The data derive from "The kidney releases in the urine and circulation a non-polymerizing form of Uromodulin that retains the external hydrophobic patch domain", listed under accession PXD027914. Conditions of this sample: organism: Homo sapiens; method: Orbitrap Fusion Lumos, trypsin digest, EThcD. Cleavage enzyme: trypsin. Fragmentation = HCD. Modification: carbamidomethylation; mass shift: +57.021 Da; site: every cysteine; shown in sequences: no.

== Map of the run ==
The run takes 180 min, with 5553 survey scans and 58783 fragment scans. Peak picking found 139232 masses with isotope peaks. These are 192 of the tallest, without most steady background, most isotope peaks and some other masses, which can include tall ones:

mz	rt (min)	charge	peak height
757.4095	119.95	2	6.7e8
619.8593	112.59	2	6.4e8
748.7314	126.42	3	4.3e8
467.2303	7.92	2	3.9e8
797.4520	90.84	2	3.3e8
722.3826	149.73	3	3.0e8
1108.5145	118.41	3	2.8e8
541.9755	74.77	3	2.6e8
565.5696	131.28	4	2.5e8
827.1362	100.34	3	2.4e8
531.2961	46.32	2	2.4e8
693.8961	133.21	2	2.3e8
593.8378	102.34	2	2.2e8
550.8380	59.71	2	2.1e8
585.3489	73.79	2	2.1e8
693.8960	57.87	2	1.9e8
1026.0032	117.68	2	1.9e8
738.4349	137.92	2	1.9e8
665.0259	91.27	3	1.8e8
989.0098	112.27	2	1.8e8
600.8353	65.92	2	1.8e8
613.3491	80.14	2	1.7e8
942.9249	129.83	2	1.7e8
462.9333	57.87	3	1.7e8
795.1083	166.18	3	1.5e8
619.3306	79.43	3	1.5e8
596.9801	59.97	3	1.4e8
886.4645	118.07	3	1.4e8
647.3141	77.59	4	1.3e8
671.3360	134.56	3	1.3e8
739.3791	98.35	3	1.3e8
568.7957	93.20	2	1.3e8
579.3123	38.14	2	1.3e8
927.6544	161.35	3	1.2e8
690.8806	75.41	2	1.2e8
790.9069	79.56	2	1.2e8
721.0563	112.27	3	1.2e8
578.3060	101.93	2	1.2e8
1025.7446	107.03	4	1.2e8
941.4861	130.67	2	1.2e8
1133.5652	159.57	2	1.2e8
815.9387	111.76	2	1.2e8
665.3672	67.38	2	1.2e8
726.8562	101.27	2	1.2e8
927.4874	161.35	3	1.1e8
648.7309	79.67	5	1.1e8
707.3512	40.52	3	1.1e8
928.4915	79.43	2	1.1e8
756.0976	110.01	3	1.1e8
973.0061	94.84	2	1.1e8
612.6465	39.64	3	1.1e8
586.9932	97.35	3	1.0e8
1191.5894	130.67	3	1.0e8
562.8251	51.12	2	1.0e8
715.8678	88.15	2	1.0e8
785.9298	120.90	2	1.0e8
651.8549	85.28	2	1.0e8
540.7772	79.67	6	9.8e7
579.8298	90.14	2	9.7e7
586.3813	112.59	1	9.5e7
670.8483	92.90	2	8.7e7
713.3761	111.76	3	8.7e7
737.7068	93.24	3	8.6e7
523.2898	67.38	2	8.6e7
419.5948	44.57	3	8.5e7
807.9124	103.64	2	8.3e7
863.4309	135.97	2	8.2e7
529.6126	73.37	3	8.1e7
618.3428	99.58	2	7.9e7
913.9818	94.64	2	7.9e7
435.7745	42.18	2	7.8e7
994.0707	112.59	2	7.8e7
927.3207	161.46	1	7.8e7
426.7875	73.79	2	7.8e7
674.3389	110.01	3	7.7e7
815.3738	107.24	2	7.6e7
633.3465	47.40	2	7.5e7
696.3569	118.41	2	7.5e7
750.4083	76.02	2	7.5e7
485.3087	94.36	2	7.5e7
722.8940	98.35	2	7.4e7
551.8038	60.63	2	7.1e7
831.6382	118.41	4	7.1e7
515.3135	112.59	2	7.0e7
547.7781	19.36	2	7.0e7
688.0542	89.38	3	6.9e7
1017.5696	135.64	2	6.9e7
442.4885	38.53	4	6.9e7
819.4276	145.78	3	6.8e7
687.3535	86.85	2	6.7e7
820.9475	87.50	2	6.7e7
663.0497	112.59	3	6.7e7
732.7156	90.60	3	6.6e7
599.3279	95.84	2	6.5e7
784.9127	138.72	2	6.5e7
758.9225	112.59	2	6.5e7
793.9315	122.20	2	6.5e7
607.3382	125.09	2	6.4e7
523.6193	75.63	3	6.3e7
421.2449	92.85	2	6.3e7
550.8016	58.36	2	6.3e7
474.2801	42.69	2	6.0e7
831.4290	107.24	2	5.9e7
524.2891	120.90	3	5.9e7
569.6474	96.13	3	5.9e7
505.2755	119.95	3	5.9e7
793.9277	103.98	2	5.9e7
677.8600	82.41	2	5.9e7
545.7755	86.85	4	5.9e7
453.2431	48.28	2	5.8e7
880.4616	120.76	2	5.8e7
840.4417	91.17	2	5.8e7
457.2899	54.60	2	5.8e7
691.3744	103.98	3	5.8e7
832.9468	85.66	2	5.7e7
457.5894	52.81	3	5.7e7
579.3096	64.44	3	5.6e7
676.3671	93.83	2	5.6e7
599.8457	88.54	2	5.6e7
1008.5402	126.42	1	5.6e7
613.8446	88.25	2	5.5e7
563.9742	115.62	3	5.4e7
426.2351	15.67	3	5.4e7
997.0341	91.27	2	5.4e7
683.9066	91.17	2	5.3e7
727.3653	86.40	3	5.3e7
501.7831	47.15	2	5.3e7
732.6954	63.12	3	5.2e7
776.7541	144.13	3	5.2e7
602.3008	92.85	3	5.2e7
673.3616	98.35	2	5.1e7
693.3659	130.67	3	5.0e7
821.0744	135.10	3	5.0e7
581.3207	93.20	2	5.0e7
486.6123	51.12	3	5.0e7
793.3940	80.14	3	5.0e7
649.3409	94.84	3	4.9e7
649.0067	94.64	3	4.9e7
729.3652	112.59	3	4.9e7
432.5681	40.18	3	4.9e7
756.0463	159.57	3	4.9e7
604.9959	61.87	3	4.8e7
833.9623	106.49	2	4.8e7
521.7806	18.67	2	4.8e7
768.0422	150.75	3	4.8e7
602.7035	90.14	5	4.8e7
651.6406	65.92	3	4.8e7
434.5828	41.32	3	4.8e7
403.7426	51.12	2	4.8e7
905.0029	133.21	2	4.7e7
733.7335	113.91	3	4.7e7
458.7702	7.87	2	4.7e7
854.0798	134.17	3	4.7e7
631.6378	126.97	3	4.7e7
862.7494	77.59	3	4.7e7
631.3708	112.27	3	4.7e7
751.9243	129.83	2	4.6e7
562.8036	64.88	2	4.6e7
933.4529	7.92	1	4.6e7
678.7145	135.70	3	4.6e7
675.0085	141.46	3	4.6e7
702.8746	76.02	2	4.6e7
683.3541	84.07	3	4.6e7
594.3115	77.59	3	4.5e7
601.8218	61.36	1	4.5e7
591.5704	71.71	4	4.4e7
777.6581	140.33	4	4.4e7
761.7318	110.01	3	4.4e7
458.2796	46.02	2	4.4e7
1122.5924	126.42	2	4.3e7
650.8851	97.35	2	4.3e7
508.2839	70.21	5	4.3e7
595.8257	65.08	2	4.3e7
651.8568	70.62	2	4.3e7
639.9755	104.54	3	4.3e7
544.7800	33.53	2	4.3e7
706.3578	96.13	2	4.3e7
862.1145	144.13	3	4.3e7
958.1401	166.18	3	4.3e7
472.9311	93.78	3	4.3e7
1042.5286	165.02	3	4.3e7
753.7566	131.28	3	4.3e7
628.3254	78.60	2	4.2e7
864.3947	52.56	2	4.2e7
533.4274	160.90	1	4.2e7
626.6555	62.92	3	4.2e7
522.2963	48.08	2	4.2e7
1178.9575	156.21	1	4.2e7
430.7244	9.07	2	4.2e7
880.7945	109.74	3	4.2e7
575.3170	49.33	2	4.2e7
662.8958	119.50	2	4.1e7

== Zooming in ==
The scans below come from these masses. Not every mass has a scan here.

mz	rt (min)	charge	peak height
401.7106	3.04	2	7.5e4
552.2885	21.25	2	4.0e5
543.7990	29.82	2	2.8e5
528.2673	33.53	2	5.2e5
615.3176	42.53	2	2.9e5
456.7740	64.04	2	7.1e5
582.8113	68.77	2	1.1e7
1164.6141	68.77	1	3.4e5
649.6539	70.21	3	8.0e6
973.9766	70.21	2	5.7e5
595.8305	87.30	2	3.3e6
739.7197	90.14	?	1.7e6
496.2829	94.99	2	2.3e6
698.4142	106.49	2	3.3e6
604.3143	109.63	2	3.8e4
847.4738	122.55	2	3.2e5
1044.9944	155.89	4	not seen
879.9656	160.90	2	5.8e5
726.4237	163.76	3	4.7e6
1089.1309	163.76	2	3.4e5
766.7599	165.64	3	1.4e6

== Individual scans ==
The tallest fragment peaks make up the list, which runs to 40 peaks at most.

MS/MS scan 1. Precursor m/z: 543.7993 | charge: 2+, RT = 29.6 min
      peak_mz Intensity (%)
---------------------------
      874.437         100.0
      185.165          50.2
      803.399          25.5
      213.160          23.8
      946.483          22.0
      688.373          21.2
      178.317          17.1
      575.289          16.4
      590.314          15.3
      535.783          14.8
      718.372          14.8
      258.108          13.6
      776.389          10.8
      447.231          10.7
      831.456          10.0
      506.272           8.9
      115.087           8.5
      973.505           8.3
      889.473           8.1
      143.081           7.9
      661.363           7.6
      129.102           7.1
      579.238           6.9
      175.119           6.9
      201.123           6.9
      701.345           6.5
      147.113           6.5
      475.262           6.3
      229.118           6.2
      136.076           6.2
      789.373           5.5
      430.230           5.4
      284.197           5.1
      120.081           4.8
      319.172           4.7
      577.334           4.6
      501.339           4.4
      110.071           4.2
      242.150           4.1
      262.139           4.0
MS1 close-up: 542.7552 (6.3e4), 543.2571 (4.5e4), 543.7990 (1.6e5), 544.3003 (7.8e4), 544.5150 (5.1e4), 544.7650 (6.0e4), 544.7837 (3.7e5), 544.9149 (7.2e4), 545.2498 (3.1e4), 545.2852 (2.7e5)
Matched peaks:
y1+ 175.119
y3+ 319.172
y4+ 447.231
y5+ 575.289
y6+ 688.373
y7+ 803.399
y8+ 874.437
y9+ 973.505
b2+ 213.160
b3+ 284.197
a2+ 185.165
internal DL-CO 201.123
internal DL 229.118
internal LQ 242.150
Ranked matches:
- LVADLQQSGR 99%

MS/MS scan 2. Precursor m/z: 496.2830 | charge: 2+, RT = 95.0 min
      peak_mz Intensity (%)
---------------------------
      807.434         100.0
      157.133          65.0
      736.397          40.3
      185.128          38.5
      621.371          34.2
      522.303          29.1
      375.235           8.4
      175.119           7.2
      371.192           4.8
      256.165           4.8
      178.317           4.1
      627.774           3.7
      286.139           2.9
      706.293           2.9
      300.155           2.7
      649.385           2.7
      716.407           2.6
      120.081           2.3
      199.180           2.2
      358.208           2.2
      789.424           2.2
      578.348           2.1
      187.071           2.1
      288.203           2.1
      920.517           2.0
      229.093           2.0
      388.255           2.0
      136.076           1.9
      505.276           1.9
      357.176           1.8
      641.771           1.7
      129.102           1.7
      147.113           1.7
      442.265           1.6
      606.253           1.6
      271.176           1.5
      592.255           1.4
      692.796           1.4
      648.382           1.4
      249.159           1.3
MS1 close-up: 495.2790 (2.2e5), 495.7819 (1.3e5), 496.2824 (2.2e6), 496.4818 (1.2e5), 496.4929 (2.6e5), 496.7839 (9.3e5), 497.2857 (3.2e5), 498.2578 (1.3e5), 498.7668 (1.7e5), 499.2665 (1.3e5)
Matched peaks:
y1+ 175.119
y2+ 288.203
y3+ 375.235
y4+ 522.303
y5+ 621.371
y6+ 736.397
y7+ 807.434
y8+ 920.517
b2+ 185.128
b3+ 256.165
b4+ 371.192
y2-NH3+ 271.176
y3-NH3+ 358.208
y4-NH3+ 505.276
y7-H2O+ 789.424
a2+ 157.133
internal AD 187.071
internal ADV 286.139
internal LAD 300.155
immonium F 120.081
Ranked matches:
- ALADVFSLR 99%

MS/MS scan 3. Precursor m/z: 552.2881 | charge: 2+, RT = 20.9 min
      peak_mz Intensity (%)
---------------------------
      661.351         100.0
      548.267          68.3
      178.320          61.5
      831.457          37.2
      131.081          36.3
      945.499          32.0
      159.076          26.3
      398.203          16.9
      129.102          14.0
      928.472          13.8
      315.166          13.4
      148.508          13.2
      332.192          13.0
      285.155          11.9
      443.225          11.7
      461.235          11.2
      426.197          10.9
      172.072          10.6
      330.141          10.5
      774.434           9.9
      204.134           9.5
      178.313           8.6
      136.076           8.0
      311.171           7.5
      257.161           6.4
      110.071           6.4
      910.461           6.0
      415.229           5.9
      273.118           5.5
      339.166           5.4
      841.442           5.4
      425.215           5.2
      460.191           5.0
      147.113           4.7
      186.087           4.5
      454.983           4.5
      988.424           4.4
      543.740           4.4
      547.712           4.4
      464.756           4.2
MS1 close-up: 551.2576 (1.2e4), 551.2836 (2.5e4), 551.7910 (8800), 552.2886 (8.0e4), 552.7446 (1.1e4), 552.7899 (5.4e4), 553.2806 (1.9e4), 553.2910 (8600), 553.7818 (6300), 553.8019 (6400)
Matched peaks:
y1+ 147.113
y2+ 204.134
y3+ 332.192
y4+ 461.235
y5+ 548.267
y6+ 661.351
y7+ 774.434
y8+ 831.457
y9+ 945.499
b2+ 159.076
b3+ 273.118
b4+ 330.141
b5+ 443.225
y1-H2O+ 129.102
y3-NH3+ 315.166
y9-NH3+ 928.472
b5-H2O+ 425.215
b5-NH3+ 426.197
a2+ 131.081
a5+ 415.229
internal NG 172.072
internal AN 186.087
internal NGL 285.155
Ranked matches:
- SANGLLSEQGK 99%

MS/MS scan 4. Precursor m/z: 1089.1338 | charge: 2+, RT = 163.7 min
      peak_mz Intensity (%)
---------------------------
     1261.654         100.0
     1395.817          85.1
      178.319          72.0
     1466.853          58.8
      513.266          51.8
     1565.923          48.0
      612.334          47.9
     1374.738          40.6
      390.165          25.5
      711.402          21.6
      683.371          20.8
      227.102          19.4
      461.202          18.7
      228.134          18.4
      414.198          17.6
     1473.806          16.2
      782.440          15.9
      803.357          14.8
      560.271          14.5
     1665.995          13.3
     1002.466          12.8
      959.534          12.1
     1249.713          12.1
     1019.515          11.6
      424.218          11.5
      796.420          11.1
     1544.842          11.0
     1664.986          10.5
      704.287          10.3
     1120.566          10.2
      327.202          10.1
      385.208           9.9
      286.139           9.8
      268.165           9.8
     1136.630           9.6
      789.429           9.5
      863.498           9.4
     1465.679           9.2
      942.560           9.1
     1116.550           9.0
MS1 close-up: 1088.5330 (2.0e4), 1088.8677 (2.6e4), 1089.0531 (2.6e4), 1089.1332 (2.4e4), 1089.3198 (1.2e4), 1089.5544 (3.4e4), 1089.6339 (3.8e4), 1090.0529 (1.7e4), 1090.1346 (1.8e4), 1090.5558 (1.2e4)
Matched peaks:
y9+ 942.560
y13+ 1395.817
y14+ 1466.853
y15+ 1565.923
y16+ 1664.986
b3+ 228.134
b4+ 327.202
b6+ 513.266
b7+ 612.334
b8+ 711.402
b9+ 782.440
b17++ 789.429
b20++ 959.534
b5-H2O+ 424.218
internal VAP 268.165
internal AVD 286.139
internal VDAV 385.208
y16+ iso1 1665.995
Ranked matches:
- VGAVDAVVAPDKLAEAALNLIK 90%

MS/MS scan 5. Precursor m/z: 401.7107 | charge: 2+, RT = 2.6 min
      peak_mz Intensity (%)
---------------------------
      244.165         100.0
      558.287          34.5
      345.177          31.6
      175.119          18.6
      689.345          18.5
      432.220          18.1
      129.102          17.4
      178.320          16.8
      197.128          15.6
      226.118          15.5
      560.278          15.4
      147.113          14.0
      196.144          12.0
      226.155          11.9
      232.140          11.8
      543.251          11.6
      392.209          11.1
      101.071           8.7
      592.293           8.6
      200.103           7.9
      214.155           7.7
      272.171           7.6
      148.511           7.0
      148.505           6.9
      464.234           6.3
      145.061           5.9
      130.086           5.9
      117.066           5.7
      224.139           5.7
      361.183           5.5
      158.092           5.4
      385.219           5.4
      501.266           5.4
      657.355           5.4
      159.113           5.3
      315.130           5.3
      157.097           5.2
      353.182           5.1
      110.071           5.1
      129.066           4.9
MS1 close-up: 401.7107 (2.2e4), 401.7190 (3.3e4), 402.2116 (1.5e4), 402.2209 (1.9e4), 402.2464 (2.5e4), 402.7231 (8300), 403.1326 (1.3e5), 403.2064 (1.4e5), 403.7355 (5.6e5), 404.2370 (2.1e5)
Matched peaks:
y1+ 147.113
y2+ 244.165
y5+ 501.266
y6+ 558.287
y7+ 657.355
b2+ 145.061
y1-H2O+ 129.102
y1-NH3+ 130.086
y2-H2O+ 226.155
b3-H2O+ 226.118
a2+ 117.066
internal GAA 200.103
internal GAAD 315.130
Ranked matches:
- GSVGAADPK as its M+1 isotope 99%

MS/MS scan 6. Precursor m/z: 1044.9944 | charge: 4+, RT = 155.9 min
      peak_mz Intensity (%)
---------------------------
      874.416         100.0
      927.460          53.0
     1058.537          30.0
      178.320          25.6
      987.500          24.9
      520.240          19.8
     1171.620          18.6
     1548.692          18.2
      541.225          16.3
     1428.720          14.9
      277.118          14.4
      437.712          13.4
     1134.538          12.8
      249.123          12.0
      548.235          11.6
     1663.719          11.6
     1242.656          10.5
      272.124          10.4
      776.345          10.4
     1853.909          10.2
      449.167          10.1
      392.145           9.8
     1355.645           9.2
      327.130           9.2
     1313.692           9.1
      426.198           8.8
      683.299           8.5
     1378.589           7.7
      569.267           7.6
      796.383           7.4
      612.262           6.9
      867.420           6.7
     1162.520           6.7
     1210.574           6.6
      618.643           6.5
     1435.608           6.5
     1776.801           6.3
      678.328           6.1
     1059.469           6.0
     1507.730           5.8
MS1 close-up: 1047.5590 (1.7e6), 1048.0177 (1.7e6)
Matched peaks: none made
Ranked matches: no confident match

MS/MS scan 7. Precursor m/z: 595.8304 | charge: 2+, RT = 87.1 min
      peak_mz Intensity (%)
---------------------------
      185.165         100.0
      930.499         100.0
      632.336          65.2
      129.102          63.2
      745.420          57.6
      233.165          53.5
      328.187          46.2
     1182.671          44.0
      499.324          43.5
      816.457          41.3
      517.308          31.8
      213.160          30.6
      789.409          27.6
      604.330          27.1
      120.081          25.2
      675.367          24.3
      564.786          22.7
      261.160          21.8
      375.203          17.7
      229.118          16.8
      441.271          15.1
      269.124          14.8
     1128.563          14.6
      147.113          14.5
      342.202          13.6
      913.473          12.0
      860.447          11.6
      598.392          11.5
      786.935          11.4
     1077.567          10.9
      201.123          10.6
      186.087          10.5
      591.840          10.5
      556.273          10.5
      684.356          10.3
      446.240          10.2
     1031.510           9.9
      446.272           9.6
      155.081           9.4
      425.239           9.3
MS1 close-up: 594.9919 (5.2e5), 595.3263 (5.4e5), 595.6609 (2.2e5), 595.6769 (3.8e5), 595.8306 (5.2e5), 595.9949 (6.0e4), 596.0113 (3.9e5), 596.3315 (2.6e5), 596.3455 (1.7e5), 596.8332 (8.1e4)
Matched peaks:
y4+ 446.272
y5+ 517.308
y6+ 632.336
y7+ 745.420
y8+ 816.457
y9+ 930.499
y10+ 1077.567
b2+ 261.160
b3+ 375.203
b4+ 446.240
y9-NH3+ 913.473
a2+ 233.165
internal NA 186.087
internal SL 201.123
internal LD 229.118
immonium F 120.081
Ranked matches:
- LFNALDASLAR 99%
Another precursor seems to contribute: IVDLLTPGNANASEQLK/3 at m/z 594.99, with y1+ 147.113, b2+ 213.160, b3+ 328.187, b4+ 441.271, y5+ 604.330, y6+ 675.367, y7+ 789.409, y8+ 860.447, y10+ 1031.510, y11+ 1128.563

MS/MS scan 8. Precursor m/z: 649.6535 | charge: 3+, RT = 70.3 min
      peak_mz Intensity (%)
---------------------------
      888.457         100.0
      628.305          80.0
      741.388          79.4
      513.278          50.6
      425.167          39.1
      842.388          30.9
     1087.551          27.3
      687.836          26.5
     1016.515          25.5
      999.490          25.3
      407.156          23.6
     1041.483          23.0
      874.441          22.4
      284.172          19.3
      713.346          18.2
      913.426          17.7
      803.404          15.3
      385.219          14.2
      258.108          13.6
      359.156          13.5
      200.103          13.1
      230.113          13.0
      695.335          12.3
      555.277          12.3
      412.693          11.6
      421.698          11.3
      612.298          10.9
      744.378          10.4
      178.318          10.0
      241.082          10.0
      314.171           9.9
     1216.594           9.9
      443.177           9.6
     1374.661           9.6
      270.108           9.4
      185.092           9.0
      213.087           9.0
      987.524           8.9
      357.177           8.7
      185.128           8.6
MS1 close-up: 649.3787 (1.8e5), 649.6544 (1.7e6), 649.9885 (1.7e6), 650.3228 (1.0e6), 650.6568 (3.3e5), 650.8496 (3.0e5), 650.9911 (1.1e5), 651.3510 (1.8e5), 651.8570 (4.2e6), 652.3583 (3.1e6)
Matched peaks:
y2+ 284.172
y3+ 385.219
y5+ 513.278
y6+ 628.305
y7+ 741.388
y8+ 888.457
y9+ 1016.515
y10+ 1087.551
y11+ 1216.594
y13+ 1374.661
y13++ 687.836
y14++ 744.378
b2+ 258.108
b3+ 359.156
y9-NH3+ 999.490
b2-NH3+ 241.082
b4-NH3+ 443.177
b5-H2O+ 555.277
b6-H2O+ 612.298
b7-H2O+ 713.346
b8-H2O+ 842.388
b9-H2O+ 913.426
b10-H2O+ 1041.483
a2+ 230.113
internal AQ 200.103
internal LDGA 357.177
Ranked matches:
- QETTLGTEAQFLDGATHK 99%

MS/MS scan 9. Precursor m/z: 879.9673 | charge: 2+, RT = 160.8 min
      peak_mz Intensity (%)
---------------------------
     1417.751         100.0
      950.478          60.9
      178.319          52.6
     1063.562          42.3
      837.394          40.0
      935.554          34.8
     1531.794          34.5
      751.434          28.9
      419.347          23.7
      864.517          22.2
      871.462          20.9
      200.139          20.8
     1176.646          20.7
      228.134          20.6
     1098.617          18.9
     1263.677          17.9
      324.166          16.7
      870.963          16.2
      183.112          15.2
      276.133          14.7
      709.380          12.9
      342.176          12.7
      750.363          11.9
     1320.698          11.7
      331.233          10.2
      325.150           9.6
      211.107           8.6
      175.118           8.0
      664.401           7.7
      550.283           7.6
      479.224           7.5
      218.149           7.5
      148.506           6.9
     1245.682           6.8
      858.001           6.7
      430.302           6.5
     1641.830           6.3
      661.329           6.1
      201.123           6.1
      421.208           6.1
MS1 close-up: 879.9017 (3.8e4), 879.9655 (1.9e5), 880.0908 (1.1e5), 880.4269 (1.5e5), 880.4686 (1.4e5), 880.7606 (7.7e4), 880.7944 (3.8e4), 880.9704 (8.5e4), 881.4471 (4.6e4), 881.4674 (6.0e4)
Matched peaks:
y1+ 175.118
y4+ 550.283
y6+ 750.363
y7+ 837.394
y8+ 950.478
y9+ 1063.562
y10+ 1176.646
y11+ 1263.677
y12+ 1320.698
y13+ 1417.751
y13++ 709.380
y14+ 1531.794
b2+ 228.134
b3+ 342.176
b2-NH3+ 211.107
b3-H2O+ 324.166
b3-NH3+ 325.150
b5-NH3+ 479.224
a2+ 200.139
precursor-H2O++ 870.963
internal SL-H2O 183.112
internal SL 201.123
precursor-H2O++ iso1 871.462
Ranked matches:
- QVNPGSLILSAEMMLR 99%

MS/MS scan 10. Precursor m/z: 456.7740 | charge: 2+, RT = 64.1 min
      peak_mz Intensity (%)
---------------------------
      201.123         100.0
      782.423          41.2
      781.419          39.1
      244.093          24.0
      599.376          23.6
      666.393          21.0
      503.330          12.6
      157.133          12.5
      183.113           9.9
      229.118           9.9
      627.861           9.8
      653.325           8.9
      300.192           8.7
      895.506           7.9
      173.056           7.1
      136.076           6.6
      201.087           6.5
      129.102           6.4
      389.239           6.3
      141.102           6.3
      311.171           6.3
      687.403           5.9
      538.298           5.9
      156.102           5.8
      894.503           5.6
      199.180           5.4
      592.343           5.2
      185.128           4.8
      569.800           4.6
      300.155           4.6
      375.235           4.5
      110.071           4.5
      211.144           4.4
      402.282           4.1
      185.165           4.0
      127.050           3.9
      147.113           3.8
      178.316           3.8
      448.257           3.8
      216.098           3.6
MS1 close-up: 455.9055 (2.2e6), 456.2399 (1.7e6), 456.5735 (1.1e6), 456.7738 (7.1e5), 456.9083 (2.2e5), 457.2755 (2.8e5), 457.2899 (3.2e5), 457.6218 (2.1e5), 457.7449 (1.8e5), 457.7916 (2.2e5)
Matched peaks:
y1+ 147.113
y3+ 389.239
y5+ 599.376
y5++ 300.192
b2+ 201.087
y1-H2O+ 129.102
precursor-NH3++ 448.257
Ranked matches:
- EAIPLLEK 70%
- EALPLLEK 20%
These differ only by I and L, which have the same mass.
Another precursor seems to contribute: DLGDAIDYTVRK/3 at m/z 455.91, with b2+ 229.118, y3+ 402.282, y4+ 503.330, y5+ 666.393, y6+ 781.419, y7+ 894.503

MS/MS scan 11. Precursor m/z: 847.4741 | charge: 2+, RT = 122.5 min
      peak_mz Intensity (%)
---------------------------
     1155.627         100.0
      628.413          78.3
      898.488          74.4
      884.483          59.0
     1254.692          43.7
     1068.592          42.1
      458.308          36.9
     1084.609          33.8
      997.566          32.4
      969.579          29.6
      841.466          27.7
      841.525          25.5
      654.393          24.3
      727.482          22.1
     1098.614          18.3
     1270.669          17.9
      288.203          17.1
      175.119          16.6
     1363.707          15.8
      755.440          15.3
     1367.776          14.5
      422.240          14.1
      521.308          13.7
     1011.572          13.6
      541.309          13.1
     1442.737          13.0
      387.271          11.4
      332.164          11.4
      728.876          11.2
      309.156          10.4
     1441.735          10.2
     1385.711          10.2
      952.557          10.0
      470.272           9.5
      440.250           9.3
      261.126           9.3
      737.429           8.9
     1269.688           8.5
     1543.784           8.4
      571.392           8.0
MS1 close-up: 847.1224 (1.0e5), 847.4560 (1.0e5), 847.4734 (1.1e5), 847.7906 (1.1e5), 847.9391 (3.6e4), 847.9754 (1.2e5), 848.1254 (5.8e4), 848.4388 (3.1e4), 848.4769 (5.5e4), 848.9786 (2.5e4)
Matched peaks:
y1+ 175.119
y8+ 841.466
y9+ 898.488
y10+ 1011.572
y11+ 1068.592
y12+ 1155.627
y13+ 1254.692
y14+ 1367.776
b5+ 440.250
b4-H2O+ 309.156
b5-H2O+ 422.240
b6-H2O+ 521.308
Ranked matches:
- GPATLVSGIGPGAALAWR 90%

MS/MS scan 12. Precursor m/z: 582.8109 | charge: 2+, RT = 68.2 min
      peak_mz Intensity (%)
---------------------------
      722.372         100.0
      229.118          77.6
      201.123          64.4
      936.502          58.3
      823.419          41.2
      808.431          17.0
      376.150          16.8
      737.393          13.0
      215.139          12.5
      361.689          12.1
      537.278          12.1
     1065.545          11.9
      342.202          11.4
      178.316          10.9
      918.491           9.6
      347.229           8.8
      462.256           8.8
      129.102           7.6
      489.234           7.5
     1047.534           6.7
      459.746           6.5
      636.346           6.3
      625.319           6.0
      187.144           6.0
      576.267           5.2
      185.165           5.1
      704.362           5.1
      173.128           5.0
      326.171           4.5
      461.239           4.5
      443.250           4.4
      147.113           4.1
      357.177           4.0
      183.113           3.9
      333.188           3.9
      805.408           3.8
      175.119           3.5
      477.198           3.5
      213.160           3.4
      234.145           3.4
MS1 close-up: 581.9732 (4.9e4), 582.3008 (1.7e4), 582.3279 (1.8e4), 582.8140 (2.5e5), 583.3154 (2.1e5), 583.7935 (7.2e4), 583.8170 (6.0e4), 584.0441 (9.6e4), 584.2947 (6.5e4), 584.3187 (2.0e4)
Matched peaks:
y1+ 147.113
y2+ 234.145
y3+ 347.229
y4+ 462.256
y5+ 625.319
y6+ 722.372
y6++ 361.689
y7+ 823.419
y8+ 936.502
y9+ 1065.545
b2+ 229.118
b3+ 342.202
b4+ 443.250
y1-H2O+ 129.102
y6-H2O+ 704.362
y7-H2O+ 805.408
y8-H2O+ 918.491
y8-H2O++ 459.746
y9-H2O+ 1047.534
a2+ 201.123
internal LT-CO 187.144
internal LT 215.139
internal PYD 376.150
internal TPYD 477.198
internal PYDL 489.234
internal PYDLS 576.267
Ranked matches:
- VELTPYDLSK 99%

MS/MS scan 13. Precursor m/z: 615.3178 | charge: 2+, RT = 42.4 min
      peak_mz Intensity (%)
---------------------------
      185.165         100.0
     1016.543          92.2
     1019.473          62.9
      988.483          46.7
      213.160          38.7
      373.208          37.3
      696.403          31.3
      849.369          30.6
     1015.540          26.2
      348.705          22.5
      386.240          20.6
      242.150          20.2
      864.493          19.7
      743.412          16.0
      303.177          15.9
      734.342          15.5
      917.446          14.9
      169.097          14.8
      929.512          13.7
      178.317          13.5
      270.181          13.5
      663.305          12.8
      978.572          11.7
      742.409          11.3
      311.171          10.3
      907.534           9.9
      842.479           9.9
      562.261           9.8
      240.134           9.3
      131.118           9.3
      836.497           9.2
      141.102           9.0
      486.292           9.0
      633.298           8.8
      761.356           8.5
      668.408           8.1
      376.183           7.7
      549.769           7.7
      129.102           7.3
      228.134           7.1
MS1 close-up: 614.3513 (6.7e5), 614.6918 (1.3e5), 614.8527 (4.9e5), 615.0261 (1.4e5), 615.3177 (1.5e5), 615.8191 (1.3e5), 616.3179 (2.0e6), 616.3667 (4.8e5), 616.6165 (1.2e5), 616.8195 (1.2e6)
Matched peaks:
y3+ 376.183
y4+ 562.261
y5+ 633.298
y6+ 761.356
y8+ 917.446
y9+ 988.483
b2+ 242.150
y1-H2O+ 129.102
y10-H2O++ 549.769
Ranked matches:
- IQAGVQAWNDK 90%
Another precursor seems to contribute: VIGLDASTGDQR/2 at m/z 616.32, with b2+ 213.160, b3+ 270.181, y2+ 303.177, y6+ 663.305, y7+ 734.342, y8+ 849.369, y10+ 1019.473

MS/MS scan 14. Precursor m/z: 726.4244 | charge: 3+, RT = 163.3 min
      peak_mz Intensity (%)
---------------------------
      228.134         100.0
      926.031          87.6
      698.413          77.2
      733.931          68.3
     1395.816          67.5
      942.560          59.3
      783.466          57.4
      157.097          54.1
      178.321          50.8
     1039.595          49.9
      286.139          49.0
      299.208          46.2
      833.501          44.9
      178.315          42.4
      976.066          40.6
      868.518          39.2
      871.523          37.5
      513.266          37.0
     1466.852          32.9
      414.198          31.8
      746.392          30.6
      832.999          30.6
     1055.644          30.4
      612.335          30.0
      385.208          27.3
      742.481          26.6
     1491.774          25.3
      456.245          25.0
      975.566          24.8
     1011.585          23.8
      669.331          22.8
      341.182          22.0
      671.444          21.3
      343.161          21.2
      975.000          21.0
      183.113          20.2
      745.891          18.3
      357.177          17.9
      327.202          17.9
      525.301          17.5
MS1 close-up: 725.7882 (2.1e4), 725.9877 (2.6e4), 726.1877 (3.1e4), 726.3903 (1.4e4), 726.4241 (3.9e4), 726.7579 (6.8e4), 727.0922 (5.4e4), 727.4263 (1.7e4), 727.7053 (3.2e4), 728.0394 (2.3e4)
The same neutral mass as scan 4, at another charge and at about the same time. The peaks in common include that scan's b3+, b4+, b6+, b7+, y9+, y13+ and y14+.
Matched peaks:
y6+ 671.444
y7+ 742.481
y8+ 871.523
y9+ 942.560
y10+ 1055.644
y13+ 1395.816
y13++ 698.413
y14+ 1466.852
y14++ 733.931
y15++ 783.466
y16++ 832.999
y17++ 868.518
y18++ 926.031
y19++ 975.566
y21++ 1039.595
b2+ 157.097
b3+ 228.134
b4+ 327.202
b6+ 513.266
b7+ 612.335
a4+ 299.208
internal AVD 286.139
internal PDK 341.182
internal GAVD 343.161
internal AVDA 357.177
internal VDAV 385.208
internal PDKLA 525.301
y16++ iso1 833.501
y19++ iso1 976.066
Ranked matches:
- VGAVDAVVAPDKLAEAALNLIK 99%

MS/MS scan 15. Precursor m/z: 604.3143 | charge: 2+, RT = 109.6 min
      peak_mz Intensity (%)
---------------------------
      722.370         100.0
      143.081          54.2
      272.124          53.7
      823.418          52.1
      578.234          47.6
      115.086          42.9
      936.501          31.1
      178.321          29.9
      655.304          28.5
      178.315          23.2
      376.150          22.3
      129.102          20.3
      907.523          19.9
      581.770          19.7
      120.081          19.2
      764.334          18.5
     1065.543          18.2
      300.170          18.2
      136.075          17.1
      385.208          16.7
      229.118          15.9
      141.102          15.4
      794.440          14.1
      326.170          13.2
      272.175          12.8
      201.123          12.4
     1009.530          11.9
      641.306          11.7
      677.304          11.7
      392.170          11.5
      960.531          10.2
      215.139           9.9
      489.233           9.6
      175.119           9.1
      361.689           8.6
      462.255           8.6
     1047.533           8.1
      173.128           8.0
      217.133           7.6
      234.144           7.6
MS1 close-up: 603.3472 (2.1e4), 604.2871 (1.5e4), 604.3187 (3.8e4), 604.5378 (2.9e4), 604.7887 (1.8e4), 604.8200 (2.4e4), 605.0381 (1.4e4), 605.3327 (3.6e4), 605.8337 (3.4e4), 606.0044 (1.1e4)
Relative to scan 12, the neutral mass is about 43.01 Da heavier. Recurring here: scan 12's y2+, y4+, y6+, y6++, y7+, y8+ and y9+. Shifted by that mass: scan 12's b2+ to 272.124, b3+ to 385.208.
Matched peaks:
y2+ 234.144
y4+ 462.255
y6+ 722.370
y6++ 361.689
y7+ 823.418
y8+ 936.501
y9+ 1065.543
b1+ 143.081
b2+ 272.124
b3+ 385.208
y1-H2O+ 129.102
y9-H2O+ 1047.533
a1+ 115.086
internal LS-CO 173.128
internal LS 201.123
internal LT 215.139
internal DL 229.118
internal PYD 376.150
internal PYDL 489.233
immonium Y 136.075
Ranked matches:
- (carb)-VELTPYDLSK 85%
- something else 15%

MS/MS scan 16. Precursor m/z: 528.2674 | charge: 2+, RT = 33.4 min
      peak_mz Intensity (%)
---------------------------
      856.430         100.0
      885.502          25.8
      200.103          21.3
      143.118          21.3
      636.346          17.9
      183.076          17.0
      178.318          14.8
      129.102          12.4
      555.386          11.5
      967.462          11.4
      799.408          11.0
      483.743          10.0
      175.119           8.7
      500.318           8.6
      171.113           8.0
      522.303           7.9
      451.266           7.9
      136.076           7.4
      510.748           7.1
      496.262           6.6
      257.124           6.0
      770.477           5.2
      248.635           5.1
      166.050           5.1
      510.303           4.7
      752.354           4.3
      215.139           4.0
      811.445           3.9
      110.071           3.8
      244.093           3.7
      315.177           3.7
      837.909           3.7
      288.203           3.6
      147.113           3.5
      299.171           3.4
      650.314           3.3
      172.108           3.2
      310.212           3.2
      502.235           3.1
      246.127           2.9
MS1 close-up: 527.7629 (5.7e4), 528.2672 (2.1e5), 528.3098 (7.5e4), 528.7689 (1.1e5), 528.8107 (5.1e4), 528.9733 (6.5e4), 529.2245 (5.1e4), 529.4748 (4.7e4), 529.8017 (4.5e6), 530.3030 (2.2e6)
Matched peaks:
y1+ 175.119
y2+ 288.203
y3+ 451.266
y4+ 522.303
y5+ 636.346
y6+ 799.408
y7+ 856.430
b2+ 200.103
b3+ 257.124
y8-NH3+ 967.462
b2-NH3+ 183.076
a2+ 172.108
immonium Y 136.076
Ranked matches:
- AQGYNAYIR 99%

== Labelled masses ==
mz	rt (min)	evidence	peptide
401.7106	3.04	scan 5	GSVGAADPK as its M+1 isotope
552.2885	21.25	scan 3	SANGLLSEQGK
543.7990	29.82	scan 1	LVADLQQSGR
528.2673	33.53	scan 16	AQGYNAYIR
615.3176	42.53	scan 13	IQAGVQAWNDK
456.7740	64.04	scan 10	EAIPLLEK (I or L uncertain)
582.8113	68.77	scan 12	VELTPYDLSK
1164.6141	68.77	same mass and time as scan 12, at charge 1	VELTPYDLSK
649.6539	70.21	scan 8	QETTLGTEAQFLDGATHK
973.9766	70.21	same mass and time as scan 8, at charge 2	QETTLGTEAQFLDGATHK
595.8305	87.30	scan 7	LFNALDASLAR
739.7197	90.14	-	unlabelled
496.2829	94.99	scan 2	ALADVFSLR
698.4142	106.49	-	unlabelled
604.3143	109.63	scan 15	(carb)-VELTPYDLSK
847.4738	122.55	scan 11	GPATLVSGIGPGAALAWR
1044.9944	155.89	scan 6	unlabelled
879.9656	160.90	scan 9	QVNPGSLILSAEMMLR
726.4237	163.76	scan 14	VGAVDAVVAPDKLAEAALNLIK
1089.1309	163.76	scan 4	VGAVDAVVAPDKLAEAALNLIK
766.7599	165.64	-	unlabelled